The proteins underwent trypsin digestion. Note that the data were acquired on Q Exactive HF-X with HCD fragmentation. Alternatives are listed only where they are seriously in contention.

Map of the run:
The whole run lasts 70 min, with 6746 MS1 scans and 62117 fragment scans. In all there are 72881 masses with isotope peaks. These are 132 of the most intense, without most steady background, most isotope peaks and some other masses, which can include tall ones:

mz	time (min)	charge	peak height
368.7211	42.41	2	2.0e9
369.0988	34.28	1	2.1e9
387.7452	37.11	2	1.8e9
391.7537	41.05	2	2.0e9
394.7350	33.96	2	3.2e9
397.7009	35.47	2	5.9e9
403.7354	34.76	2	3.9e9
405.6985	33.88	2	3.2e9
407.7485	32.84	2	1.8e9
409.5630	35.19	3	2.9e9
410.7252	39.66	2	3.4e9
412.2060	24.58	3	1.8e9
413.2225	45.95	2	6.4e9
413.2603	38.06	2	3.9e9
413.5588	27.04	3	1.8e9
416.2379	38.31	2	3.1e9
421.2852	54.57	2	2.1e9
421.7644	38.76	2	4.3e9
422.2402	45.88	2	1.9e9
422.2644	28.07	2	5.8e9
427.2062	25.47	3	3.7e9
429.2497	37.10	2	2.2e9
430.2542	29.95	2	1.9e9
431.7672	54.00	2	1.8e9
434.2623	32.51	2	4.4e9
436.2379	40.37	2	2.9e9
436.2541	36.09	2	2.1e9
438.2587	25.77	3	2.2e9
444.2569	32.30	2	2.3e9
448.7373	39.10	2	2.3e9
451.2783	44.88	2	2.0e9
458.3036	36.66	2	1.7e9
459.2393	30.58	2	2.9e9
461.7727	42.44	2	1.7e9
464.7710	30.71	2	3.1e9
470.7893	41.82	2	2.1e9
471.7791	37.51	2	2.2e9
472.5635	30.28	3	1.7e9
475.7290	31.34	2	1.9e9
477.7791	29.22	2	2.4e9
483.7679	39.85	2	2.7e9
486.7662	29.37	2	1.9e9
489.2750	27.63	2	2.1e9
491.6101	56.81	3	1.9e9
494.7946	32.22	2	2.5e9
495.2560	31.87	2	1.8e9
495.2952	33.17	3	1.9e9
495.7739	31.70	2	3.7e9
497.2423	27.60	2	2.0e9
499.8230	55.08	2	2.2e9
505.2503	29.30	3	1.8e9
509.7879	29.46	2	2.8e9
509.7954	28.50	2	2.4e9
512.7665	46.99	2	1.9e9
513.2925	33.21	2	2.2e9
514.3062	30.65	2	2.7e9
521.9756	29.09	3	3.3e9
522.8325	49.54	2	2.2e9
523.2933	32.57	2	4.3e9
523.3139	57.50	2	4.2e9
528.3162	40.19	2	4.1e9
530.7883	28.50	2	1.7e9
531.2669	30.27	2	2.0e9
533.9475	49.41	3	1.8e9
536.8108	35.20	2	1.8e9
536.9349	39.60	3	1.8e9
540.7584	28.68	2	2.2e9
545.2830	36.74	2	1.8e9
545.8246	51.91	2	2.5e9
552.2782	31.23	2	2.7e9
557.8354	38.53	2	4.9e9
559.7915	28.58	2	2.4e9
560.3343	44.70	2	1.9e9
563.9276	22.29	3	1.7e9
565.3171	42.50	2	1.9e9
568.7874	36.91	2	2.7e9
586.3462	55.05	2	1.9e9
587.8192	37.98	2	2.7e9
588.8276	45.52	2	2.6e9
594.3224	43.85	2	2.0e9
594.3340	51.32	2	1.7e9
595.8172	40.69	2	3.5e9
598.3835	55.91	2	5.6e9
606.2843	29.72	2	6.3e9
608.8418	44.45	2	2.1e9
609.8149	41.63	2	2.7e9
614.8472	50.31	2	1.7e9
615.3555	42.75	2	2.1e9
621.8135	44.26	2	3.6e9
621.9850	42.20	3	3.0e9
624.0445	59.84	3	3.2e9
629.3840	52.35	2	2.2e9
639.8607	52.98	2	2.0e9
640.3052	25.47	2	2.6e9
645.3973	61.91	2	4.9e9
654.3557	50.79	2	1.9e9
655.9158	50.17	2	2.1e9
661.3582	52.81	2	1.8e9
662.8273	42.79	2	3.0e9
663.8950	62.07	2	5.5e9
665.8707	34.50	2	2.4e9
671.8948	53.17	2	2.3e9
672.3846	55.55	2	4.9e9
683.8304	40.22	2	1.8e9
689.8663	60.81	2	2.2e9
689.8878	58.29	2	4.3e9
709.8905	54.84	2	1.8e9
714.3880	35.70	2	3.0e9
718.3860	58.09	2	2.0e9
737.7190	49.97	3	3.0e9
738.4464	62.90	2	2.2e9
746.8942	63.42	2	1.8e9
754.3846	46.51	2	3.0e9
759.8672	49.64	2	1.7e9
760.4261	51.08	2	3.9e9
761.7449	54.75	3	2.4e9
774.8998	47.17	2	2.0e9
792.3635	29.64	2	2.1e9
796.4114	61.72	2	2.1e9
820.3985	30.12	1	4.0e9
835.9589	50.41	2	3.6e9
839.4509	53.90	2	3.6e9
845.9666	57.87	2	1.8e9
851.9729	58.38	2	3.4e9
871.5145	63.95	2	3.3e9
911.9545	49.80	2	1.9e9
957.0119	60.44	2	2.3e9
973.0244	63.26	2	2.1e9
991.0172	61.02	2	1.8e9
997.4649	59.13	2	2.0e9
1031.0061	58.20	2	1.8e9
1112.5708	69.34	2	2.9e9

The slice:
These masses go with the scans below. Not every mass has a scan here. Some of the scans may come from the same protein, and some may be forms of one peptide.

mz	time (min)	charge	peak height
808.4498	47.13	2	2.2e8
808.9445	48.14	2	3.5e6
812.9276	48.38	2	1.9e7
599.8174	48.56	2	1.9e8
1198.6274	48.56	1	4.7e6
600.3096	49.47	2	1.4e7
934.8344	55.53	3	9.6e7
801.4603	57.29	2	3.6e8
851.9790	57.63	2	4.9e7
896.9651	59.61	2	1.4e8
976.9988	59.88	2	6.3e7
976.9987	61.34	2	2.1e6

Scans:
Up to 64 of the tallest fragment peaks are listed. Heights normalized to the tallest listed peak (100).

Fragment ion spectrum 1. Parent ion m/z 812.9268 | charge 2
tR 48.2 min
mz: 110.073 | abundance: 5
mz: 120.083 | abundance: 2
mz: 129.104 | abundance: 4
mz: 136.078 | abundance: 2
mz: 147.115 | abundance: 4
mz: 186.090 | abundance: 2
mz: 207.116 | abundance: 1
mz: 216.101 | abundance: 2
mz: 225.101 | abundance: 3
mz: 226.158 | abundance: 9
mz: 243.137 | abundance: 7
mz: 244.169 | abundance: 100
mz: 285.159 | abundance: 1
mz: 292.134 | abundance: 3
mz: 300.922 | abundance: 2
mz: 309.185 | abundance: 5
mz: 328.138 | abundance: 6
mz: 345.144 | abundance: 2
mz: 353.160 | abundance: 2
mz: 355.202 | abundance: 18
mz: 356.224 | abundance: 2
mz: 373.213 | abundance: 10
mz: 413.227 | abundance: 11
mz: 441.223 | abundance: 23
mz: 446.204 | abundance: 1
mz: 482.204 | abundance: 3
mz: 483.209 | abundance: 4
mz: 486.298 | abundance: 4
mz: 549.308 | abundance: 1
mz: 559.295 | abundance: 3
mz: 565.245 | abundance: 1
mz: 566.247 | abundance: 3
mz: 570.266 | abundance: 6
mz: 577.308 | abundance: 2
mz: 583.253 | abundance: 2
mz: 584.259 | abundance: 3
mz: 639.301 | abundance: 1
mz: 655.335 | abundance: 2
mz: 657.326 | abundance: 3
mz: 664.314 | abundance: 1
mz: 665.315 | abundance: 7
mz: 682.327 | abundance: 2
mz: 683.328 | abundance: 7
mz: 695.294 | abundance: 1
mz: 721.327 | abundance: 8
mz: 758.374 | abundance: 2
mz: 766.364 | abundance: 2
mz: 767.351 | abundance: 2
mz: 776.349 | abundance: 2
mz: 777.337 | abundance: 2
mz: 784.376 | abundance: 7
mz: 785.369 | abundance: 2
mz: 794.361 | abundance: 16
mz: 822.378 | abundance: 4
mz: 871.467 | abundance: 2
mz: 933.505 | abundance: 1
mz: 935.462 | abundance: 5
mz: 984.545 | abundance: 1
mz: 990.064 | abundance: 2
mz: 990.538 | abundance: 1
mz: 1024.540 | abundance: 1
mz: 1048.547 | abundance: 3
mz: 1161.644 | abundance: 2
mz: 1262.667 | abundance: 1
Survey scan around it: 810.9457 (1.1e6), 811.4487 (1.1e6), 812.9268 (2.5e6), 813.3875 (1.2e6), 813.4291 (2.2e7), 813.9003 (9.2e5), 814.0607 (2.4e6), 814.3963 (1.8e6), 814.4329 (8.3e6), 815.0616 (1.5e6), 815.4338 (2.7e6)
Matched peaks:
147.115  y1
721.327  y7
822.378  y8
935.462  y9
1048.547  y10
1161.644  y11
1262.667  y12
292.134  b3
577.308  b6
129.104  y1-H2O
657.326  y7-CH4SO
758.374  y8-CH4SO
871.467  y9-CH4SO
984.545  y10-CH4SO
446.204  b5-H2O
559.295  b6-H2O
207.116  a2
549.308  a6
136.078  Imm-Y
Assignment: AYGATLILTPGSEGM[+15.9949]K, 0.90
Source protein: Cysteine synthase (cysK, A0A7Z8CYT5)

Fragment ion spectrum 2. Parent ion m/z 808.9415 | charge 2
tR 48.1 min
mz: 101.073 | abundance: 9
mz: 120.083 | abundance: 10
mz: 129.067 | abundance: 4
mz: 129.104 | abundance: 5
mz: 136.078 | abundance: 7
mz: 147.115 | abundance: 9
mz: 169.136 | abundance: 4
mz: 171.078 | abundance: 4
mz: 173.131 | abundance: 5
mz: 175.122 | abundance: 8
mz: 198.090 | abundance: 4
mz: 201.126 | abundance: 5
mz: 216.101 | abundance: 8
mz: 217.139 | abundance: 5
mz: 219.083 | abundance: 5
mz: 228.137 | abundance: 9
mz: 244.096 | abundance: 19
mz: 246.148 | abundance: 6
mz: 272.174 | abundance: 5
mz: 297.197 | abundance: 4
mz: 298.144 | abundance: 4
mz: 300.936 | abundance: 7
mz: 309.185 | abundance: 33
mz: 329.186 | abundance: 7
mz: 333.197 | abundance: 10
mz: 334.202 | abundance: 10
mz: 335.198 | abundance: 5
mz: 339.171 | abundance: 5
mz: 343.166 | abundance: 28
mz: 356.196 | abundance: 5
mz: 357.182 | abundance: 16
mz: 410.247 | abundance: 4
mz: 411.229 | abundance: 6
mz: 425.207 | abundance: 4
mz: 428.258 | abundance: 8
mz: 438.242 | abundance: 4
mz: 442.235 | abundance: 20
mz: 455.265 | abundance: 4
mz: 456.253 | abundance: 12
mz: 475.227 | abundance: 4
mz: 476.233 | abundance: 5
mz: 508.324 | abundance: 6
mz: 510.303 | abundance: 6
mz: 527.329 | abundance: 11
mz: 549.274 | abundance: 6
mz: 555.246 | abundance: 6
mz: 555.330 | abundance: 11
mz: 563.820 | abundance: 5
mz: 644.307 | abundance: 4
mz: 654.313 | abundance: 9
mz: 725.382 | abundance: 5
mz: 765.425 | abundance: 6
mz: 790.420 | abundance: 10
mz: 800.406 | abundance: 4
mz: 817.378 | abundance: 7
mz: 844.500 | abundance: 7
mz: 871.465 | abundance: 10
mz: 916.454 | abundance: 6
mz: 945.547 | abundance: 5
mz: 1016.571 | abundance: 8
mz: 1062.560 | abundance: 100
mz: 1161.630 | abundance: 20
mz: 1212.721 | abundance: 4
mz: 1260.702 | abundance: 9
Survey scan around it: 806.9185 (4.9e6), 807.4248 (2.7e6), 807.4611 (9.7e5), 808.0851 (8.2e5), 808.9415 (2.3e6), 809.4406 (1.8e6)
Matched peaks:
147.115  y1
508.324  y4
765.425  y7
1062.560  y10
1161.630  y11
1260.702  y12
357.182  b3
456.253  b4
129.104  y1-H2O
339.171  b3-H2O
438.242  b4-H2O
201.126  a2
329.186  a3
428.258  a4
298.144  int(PAE)
343.166  int(N[+0.9840]QV)
442.235  int(N[+0.9840]QVV)
555.246  int(PAEAAD)
101.073  Imm-Q
136.078  Imm-Y
Assignment: LN[+0.9840]QVVPAEAADVYVK, 0.55 / LNQ[+0.9840]VVPAEAADVYVK, 0.35
Source protein: Cysteine synthase (cysK, A0A7Z8CYT5)

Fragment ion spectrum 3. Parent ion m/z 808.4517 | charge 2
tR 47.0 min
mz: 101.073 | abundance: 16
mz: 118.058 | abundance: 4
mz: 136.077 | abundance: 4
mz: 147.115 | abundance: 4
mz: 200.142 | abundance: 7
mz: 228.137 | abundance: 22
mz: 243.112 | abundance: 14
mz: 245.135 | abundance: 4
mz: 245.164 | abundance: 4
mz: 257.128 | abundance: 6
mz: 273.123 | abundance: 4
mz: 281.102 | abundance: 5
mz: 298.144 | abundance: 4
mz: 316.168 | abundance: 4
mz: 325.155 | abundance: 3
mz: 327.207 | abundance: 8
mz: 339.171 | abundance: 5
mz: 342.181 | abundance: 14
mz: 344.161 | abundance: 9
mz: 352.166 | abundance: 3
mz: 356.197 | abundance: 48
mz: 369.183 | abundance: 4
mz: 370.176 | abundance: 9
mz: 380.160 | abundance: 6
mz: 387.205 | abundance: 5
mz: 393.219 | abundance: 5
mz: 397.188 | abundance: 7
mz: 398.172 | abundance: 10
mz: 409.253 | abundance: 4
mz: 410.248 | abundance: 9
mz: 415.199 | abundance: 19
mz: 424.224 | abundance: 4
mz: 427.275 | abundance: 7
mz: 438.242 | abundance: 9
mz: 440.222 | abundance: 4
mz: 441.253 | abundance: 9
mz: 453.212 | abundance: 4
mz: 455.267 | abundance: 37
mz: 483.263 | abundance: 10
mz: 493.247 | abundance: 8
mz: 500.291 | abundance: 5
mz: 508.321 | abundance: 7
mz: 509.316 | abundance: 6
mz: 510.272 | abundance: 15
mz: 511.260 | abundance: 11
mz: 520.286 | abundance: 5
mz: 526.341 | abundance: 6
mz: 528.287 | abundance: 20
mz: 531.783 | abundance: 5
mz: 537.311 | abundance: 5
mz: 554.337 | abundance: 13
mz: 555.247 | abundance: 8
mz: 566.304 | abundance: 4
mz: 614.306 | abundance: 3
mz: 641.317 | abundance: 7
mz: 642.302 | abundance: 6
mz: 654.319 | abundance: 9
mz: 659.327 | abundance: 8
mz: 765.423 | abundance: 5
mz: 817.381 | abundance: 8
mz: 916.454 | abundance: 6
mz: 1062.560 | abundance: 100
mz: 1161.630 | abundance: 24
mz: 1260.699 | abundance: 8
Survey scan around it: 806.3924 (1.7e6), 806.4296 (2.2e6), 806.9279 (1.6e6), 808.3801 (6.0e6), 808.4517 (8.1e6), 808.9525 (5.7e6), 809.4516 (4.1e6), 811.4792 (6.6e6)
Matched peaks:
147.115  y1
409.253  y3
508.321  y4
765.423  y7
1062.560  y10
531.783  y10²⁺
1161.630  y11
1260.699  y12
228.137  b2
356.197  b3
455.267  b4
554.337  b5
339.171  b3-NH3
438.242  b4-NH3
537.311  b5-NH3
200.142  a2
427.275  a4
526.341  a5
243.112  int(NQ)
298.144  int(PAE)
327.207  int(QVV)
342.181  int(NQV)
369.183  int(PAEA)
440.222  int(PAEAA)
441.253  int(NQVV)
555.247  int(PAEAAD)
101.073  Imm-Q
136.077  Imm-Y
Assignment: LNQVVPAEAADVYVK, 0.99
Source protein: Cysteine synthase (cysK, A0A7Z8CYT5)

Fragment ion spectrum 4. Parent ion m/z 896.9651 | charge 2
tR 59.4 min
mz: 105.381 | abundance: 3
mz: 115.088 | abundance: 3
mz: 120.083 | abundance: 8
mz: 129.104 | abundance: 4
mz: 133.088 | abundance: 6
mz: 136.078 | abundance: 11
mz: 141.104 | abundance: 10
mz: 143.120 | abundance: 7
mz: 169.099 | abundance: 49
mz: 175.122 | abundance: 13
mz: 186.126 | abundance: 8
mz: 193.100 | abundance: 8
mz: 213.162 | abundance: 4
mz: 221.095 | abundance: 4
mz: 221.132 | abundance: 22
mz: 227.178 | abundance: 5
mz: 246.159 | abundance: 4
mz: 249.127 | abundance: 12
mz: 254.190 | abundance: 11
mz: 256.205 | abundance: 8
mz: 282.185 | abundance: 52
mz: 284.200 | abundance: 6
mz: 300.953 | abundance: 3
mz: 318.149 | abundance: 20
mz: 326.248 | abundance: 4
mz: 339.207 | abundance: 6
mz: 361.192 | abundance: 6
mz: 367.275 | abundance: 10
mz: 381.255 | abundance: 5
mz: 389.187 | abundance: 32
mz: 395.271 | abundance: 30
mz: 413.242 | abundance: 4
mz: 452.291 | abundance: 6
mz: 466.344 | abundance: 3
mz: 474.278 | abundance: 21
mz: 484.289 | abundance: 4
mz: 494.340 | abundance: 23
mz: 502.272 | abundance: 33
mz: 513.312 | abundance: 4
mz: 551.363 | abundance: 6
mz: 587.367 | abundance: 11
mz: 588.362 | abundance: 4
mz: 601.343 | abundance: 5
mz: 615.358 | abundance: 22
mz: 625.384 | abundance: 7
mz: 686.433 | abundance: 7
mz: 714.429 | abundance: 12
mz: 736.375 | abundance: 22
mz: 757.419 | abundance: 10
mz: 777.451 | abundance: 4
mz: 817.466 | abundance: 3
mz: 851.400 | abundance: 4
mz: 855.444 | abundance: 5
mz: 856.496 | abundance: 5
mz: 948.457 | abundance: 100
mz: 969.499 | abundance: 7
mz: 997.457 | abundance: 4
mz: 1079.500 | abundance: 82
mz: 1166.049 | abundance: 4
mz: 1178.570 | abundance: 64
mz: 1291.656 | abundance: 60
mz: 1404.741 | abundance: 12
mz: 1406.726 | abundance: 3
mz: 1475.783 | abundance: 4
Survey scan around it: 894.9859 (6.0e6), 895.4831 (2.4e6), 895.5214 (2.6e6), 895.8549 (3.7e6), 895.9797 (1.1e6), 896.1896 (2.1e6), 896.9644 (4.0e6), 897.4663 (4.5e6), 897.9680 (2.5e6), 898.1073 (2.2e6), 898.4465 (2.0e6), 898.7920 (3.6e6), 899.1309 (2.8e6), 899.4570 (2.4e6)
Matched peaks:
175.122  y1
736.375  y6
851.400  y7
948.457  y8
1079.500  y9
1178.570  y10
1291.656  y11
1404.741  y12
1475.783  y13
221.095  b2
318.149  b3
389.187  b4
502.272  b5
615.358  b6
714.429  b7
193.100  a2
361.192  a4
474.278  a5
587.367  a6
686.433  a7
141.104  int(PA-CO)
169.099  int(PA)
213.162  int(LV)
227.178  int(IL)
282.185  int(PAI)
326.248  int(ILV)
395.271  int(PAIL)
494.340  int(PAILV)
625.384  int(PAILVM)
136.078  Imm-Y
Assignment: GYPAILVMPDTMSIER, 0.99
Source protein: Cysteine synthase (cysK, A0A7Z8CYT5)

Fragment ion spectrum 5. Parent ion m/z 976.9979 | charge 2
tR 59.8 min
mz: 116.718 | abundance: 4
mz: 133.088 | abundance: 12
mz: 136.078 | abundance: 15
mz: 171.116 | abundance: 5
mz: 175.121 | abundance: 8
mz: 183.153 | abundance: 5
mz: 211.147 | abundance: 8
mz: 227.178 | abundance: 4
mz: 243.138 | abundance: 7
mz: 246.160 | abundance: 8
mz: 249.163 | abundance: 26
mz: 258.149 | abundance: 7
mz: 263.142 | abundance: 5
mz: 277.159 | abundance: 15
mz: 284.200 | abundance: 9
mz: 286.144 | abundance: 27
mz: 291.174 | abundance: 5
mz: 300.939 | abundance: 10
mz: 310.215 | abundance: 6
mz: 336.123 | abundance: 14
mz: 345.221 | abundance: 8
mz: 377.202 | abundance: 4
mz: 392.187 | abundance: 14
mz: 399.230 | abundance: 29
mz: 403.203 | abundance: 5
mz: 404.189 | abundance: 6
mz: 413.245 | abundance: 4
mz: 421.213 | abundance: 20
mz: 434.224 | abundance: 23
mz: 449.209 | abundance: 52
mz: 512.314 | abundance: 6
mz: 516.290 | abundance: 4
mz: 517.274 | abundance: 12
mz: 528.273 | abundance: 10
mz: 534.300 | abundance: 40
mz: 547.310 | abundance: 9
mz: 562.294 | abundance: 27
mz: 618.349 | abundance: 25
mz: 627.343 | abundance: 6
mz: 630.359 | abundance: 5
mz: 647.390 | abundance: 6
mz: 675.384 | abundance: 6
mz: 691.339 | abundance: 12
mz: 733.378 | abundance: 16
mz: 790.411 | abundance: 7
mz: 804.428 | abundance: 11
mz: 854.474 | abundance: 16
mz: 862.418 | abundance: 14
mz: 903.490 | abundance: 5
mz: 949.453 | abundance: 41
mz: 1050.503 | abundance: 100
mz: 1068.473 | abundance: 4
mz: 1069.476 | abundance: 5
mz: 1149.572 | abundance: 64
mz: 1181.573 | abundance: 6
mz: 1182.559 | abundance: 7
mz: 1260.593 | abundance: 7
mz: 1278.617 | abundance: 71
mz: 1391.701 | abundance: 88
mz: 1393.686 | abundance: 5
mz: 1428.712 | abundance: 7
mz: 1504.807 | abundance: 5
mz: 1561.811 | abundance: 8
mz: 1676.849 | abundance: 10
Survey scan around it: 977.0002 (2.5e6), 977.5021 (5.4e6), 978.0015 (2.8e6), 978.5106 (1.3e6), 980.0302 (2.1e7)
Matched peaks:
175.121  y1
246.160  y2
377.202  y3
434.224  y4
547.310  y5
618.349  y6
733.378  y7
862.418  y8
949.453  y9
1050.503  y10
1149.572  y11
1278.617  y12
1391.701  y13
1561.811  y15
1676.849  y16
277.159  b2
392.187  b3
449.209  b4
562.294  b5
675.384  b6
804.428  b7
903.490  b8
249.163  a2
421.213  a4
534.300  a5
171.116  int(GI)
227.178  int(IL)
243.138  int(LE)
284.200  int(GIL)
286.144  int(DGI)
336.123  int(YDG)
399.230  int(DGIL)
413.245  int(GILE)
136.078  Imm-Y
Assignment: IYDGILEVTSEDALGMAR, 0.99
Source protein: Cysteine synthase (cysK, A0A7Z8CYT5)

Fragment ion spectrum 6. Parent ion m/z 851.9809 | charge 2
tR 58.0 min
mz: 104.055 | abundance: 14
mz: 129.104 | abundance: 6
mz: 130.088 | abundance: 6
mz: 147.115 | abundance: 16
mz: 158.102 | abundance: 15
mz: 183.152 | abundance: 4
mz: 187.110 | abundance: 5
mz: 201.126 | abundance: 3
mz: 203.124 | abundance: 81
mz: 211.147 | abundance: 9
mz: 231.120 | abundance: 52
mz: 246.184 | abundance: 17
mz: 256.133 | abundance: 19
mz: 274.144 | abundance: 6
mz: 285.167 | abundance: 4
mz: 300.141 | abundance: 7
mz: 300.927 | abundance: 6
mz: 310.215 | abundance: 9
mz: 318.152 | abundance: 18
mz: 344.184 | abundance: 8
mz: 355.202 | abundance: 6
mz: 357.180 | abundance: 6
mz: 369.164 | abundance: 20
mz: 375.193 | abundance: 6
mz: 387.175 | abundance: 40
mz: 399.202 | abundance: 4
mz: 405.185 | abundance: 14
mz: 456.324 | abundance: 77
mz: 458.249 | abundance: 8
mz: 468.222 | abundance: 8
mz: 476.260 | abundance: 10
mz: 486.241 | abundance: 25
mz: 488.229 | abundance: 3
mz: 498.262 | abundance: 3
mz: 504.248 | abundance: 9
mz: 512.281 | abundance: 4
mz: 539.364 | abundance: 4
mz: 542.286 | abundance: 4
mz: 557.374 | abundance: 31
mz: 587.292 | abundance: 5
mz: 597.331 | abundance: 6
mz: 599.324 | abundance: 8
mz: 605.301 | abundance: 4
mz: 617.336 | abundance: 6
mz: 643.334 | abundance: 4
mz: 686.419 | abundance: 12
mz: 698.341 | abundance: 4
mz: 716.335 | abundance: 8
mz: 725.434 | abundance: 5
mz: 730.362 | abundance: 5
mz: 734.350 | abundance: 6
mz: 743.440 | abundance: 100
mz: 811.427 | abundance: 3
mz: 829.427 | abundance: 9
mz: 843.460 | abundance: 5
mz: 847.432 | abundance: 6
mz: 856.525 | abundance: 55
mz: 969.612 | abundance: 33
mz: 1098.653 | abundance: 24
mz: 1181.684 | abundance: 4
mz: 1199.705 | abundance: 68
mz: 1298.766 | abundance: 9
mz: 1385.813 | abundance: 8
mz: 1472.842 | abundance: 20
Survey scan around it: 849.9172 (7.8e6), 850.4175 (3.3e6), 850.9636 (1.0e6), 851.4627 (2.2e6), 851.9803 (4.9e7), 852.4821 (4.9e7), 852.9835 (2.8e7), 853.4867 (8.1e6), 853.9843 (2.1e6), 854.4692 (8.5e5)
Matched peaks:
147.115  y1
246.184  y2
456.324  y4
557.374  y5
686.419  y6
743.440  y7
856.525  y8
969.612  y9
1098.653  y10
1199.705  y11
1298.766  y12
1385.813  y13
1472.842  y14
231.120  b2
318.152  b3
405.185  b4
605.301  b6
734.350  b7
847.432  b8
129.104  y1-H2O
130.088  y1-NH3
539.364  y5-H2O
725.434  y7-H2O
1181.684  y11-H2O
300.141  b3-H2O
387.175  b4-H2O
486.241  b5-H2O
587.292  b6-H2O
716.335  b7-H2O
829.427  b8-H2O
203.124  a2
843.460  p-NH3²⁺
183.152  int(PI-CO)
187.110  int(VS)
201.126  int(VT)
211.147  int(PI)
256.133  int(VSS-H2O)
274.144  int(VSS)
310.215  int(PIV)
344.184  int(TEL)
375.193  int(SSVT)
104.055  Imm-M
Assignment: MVSSVTELIGETPIVK, 0.99
Source protein: Cysteine synthase (cysK, A0A7Z8CYT5)

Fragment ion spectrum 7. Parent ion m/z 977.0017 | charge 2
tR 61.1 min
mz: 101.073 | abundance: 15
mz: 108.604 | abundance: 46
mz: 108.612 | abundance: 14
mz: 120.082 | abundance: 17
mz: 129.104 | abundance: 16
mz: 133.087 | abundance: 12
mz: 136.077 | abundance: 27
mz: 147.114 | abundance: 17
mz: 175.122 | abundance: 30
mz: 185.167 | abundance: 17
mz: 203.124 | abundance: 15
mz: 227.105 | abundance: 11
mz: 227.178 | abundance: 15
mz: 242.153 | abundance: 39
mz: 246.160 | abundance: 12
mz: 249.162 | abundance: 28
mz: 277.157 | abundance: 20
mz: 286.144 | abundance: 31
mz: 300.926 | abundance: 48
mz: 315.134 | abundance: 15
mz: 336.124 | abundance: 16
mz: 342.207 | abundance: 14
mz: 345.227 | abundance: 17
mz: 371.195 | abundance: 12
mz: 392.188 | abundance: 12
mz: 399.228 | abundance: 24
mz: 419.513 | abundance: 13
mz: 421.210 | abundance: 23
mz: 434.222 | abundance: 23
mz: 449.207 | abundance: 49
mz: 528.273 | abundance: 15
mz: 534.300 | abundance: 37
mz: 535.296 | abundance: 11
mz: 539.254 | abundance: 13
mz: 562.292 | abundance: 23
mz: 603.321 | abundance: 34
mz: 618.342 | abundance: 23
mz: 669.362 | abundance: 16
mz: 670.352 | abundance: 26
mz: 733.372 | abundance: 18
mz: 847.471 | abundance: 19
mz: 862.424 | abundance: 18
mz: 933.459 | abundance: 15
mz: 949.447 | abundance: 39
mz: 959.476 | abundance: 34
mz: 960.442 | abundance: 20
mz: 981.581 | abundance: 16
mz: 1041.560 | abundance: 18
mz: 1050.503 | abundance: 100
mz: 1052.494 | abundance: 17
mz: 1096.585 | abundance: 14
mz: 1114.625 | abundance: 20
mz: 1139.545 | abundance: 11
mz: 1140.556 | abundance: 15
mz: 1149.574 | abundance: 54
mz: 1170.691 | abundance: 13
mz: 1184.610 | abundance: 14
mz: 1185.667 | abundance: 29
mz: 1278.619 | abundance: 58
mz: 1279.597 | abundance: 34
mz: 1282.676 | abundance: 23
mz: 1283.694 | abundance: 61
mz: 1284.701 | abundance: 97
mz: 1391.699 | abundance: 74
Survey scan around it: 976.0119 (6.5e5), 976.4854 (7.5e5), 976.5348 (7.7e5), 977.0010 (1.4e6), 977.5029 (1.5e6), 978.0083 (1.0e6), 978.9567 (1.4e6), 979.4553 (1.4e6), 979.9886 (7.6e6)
Same precursor as scan 5. Shared peaks include that scan's y6, y7, y8, y9, y10, y11, y12 and y13.
Matched peaks:
175.122  y1
246.160  y2
434.222  y4
618.342  y6
733.372  y7
862.424  y8
949.447  y9
1050.503  y10
1149.574  y11
1278.619  y12
1391.699  y13
277.157  b2
392.188  b3
449.207  b4
562.292  b5
249.162  a2
421.210  a4
534.300  a5
242.153  int(ALG)
286.144  int(DGI)
336.124  int(YDG)
342.207  int(LEV)
399.228  int(DGIL)
136.077  Imm-Y
Assignment: IYDGILEVTSEDALGMAR, 0.99
Source protein: Cysteine synthase (cysK, A0A7Z8CYT5)

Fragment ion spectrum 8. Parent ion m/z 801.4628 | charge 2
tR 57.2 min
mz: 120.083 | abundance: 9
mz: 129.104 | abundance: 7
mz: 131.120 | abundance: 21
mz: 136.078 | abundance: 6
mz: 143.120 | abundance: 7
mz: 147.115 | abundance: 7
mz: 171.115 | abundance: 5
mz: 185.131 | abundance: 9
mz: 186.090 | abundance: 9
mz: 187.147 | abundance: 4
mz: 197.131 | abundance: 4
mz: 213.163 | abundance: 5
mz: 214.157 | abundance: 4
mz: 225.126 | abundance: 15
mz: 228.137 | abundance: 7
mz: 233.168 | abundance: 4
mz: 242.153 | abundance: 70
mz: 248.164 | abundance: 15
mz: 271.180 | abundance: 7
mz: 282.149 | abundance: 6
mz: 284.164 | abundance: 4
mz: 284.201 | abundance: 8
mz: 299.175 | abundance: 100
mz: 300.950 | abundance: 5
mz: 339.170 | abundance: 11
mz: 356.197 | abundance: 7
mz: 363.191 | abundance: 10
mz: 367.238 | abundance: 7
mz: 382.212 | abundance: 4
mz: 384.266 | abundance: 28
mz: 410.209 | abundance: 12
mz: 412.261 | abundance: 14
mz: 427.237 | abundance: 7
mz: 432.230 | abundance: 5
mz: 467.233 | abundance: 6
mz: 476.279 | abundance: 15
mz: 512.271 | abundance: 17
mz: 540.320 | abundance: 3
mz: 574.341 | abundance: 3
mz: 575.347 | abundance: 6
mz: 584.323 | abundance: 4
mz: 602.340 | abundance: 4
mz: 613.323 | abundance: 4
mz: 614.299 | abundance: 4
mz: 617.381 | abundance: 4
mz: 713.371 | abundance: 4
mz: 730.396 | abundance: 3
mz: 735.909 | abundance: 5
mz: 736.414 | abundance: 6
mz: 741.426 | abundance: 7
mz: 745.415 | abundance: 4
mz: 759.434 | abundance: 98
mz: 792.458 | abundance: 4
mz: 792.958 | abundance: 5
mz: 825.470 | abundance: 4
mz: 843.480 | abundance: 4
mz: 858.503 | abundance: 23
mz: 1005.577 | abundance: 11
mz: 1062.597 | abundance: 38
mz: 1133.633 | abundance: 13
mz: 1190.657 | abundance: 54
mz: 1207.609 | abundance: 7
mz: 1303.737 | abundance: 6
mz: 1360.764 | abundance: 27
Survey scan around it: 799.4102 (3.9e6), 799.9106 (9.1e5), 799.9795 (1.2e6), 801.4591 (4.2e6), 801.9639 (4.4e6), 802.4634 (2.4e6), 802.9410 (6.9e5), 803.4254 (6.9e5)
Matched peaks:
147.115  y1
248.164  y2
363.191  y3
476.279  y4
575.347  y5
759.434  y7
858.503  y8
1005.577  y9
1062.597  y10
1133.633  y11
1190.657  y12
1303.737  y13
1360.764  y14
242.153  b2
299.175  b3
412.261  b4
540.320  b6
843.480  b9
129.104  y1-H2O
741.426  y7-H2O
735.909  y15-H2O²⁺
225.126  b2-NH3
282.149  b3-NH3
825.470  b9-H2O
214.157  a2
271.180  a3
384.266  a4
792.458  p-H2O²⁺
143.120  int(GI-CO)
171.115  int(GI)
186.090  int(QG)
197.131  int(VP)
213.163  int(VL)
228.137  int(GIG)
284.164  int(VPS)
356.197  int(QGIG)
613.323  int(PSVLDT)
120.083  Imm-F
736.414  y15-H2O²⁺ M+1
792.958  p-H2O²⁺ M+1
Assignment: IQGIGAGFVPSVLDTK, 0.99
Source protein: Cysteine synthase (cysK, A0A7Z8CYT5)

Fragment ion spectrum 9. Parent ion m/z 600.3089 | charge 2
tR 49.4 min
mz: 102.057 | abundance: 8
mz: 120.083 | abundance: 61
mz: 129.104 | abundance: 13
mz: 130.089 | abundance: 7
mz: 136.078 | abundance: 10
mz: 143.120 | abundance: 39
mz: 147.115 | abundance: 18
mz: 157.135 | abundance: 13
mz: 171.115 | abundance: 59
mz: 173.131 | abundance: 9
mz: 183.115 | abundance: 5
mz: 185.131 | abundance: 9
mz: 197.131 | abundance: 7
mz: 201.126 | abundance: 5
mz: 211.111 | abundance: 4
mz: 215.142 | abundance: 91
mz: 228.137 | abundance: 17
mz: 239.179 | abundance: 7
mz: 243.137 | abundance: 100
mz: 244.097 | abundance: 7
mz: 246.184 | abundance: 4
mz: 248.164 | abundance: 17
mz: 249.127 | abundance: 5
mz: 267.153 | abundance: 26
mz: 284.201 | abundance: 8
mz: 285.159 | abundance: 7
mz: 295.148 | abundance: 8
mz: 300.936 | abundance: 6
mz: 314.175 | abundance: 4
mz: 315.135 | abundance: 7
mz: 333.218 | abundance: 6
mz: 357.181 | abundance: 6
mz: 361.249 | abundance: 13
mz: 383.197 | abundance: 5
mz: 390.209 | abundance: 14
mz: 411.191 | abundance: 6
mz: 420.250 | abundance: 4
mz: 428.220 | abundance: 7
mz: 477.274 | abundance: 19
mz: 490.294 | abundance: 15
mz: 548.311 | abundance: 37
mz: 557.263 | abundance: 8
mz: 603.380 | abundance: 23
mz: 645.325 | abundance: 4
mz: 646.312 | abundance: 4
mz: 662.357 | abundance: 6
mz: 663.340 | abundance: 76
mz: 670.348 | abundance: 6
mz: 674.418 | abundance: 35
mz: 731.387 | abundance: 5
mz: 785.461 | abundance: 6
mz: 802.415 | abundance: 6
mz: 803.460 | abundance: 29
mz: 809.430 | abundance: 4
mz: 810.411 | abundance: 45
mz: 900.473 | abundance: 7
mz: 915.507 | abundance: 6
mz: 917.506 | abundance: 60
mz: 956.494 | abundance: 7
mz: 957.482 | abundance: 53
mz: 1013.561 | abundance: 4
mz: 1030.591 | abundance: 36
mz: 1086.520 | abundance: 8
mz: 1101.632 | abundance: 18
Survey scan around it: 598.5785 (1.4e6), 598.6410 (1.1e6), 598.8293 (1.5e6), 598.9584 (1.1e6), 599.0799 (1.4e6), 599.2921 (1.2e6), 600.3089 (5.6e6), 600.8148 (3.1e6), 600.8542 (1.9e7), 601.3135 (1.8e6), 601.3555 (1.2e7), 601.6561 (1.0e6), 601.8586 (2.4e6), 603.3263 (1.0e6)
Matched peaks:
147.115  y1
246.184  y2
333.218  y3
420.250  y4
477.274  y5
548.311  y6
663.340  y7
810.411  y8
957.482  y9
1086.520  y10
243.137  b2
390.209  b3
129.104  y1-H2O
130.089  y1-NH3
645.325  y7-H2O
646.312  y7-NH3
215.142  a2
244.097  int(N[+0.9840]AG)
267.153  int(FF-CO)
295.148  int(FF)
102.057  Imm-E
120.083  Imm-F
Assignment: LEFFN[+0.9840]AGSSVK, 0.99
Source protein: Cysteine synthase (cysK, A0A7Z8CYT5)

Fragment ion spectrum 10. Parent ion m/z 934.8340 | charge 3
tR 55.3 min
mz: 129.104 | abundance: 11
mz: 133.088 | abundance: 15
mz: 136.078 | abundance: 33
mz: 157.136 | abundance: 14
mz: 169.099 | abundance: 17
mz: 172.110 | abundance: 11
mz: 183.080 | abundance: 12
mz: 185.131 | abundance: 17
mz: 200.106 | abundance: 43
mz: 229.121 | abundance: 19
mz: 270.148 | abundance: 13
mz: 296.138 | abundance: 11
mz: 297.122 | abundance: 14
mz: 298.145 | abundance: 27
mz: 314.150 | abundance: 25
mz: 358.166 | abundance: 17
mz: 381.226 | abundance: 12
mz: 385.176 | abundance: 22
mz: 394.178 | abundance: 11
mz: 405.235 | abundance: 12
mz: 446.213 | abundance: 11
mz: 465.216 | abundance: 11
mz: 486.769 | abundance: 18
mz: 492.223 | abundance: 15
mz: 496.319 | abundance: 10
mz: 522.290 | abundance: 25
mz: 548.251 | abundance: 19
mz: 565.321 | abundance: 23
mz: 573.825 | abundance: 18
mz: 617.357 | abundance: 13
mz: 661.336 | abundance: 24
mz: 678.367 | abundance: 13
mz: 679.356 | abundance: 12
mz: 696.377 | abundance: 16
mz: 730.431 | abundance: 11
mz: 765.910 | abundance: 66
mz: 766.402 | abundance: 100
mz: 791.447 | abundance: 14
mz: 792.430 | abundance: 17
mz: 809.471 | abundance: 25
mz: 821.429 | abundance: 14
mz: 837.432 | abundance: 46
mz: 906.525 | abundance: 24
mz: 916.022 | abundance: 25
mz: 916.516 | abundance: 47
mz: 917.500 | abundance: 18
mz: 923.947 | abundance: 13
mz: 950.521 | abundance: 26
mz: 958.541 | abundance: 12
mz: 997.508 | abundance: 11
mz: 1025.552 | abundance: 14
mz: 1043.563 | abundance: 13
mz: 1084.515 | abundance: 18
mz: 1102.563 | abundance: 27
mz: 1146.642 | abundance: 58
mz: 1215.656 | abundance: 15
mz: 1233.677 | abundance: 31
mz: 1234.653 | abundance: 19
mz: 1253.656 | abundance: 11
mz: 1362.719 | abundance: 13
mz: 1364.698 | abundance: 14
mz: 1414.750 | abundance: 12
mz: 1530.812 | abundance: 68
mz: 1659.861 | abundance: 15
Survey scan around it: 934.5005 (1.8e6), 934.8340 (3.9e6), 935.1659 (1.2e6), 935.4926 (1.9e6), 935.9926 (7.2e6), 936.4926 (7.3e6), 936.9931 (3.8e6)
Matched peaks:
381.226  y3
565.321  y5
766.402  y8
837.432  y9
950.521  y10
1146.642  y12
573.825  y12²⁺
1233.677  y13
1362.719  y14
1530.812  y16
765.910  y16²⁺
1659.861  y17
200.106  b2
314.150  b3
696.377  b7
1043.563  b10
129.104  y1-H2O
1215.656  y13-H2O
821.429  y17-H2O²⁺
183.080  b2-NH3
296.138  b3-H2O
297.122  b3-NH3
394.178  b4-NH3
465.216  b5-NH3
678.367  b7-H2O
679.356  b7-NH3
791.447  b8-H2O
792.430  b8-NH3
1025.552  b10-H2O
172.110  a2
157.136  int(LA-CO)
169.099  int(PA)
185.131  int(LA)
229.121  int(VE)
270.148  int(PAT)
298.145  int(EPA)
385.176  int(PAES)
496.319  int(PATLI)
136.078  Imm-Y
Assignment: QANPATLIYAVEPAESPVLAGGSPSPHK at M+1, 0.90
Source protein: Cysteine synthase (cysK, A0A7Z8CYT5)

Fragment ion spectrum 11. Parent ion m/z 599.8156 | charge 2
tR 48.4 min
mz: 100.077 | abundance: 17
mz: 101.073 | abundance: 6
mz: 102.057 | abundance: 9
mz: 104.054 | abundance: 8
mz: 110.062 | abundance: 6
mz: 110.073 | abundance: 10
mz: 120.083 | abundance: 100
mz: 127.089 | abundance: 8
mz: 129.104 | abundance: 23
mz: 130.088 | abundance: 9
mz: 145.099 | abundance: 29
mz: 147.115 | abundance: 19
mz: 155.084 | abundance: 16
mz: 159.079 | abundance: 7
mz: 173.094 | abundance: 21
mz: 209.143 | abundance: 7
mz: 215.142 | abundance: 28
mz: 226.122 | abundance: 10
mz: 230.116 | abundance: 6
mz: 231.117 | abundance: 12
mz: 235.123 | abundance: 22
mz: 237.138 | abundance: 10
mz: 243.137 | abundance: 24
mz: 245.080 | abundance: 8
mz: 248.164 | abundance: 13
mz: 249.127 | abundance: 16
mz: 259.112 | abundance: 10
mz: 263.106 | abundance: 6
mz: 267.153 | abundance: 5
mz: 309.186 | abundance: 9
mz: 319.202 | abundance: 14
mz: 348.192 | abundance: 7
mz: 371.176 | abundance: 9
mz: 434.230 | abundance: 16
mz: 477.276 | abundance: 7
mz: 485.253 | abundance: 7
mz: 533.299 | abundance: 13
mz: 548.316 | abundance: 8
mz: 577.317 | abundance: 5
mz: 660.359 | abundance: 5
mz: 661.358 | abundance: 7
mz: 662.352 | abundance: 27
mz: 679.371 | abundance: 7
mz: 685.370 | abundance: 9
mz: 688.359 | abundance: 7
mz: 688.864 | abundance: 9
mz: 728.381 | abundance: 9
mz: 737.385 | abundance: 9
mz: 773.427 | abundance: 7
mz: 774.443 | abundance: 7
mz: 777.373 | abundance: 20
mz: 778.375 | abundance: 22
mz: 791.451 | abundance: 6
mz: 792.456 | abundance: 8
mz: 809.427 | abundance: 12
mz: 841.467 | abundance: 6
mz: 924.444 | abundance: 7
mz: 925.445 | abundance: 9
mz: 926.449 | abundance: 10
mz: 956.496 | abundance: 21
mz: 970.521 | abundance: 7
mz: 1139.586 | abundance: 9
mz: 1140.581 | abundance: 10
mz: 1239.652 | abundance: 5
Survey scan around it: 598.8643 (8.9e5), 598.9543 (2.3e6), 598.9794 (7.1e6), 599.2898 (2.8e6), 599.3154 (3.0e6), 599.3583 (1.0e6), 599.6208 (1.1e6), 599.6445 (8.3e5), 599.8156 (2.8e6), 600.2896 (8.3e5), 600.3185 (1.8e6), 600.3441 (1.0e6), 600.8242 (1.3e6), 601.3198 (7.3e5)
Relative to scan 9, this peptide measures about 0.99 Da lighter. Recurring here: scan 9's b2, y1, y5 and y6. Moved by the same mass: that scan's y7 to 662.352, y8 to 809.427, y9 to 956.496.
Matched peaks:
147.115  y1
477.276  y5
548.316  y6
662.352  y7
809.427  y8
956.496  y9
243.137  b2
129.104  y1-H2O
130.088  y1-NH3
215.142  a2
102.057  Imm-E
120.083  Imm-F
Assignment: LEFFNAGSSVK, 0.90
Source protein: Cysteine synthase (cysK, A0A7Z8CYT5)

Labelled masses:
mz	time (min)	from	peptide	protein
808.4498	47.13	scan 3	LNQVVPAEAADVYVK	cysK
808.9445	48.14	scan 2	LN[+0.9840]QVVPAEAADVYVK (site uncertain)	cysK
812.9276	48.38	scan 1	AYGATLILTPGSEGM[+15.9949]K	cysK
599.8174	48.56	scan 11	LEFFNAGSSVK	cysK
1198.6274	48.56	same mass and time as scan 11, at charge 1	LEFFNAGSSVK	cysK
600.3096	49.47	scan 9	LEFFN[+0.9840]AGSSVK	cysK
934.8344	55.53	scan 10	QANPATLIYAVEPAESPVLAGGSPSPHK at M+1	cysK
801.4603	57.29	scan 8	IQGIGAGFVPSVLDTK	cysK
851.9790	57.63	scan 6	MVSSVTELIGETPIVK	cysK
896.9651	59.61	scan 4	GYPAILVMPDTMSIER	cysK
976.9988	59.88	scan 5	IYDGILEVTSEDALGMAR	cysK
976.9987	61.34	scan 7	IYDGILEVTSEDALGMAR	cysK

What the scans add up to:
- Scans 1, 2, 3, 4, 5, 6, 7, 8, 9, 10 and 11: 8 peptides of Cysteine synthase (cysK, A0A7Z8CYT5). These scans cover residues 4-45, 88-103, 109-124 and 193-254 of its 311 residues.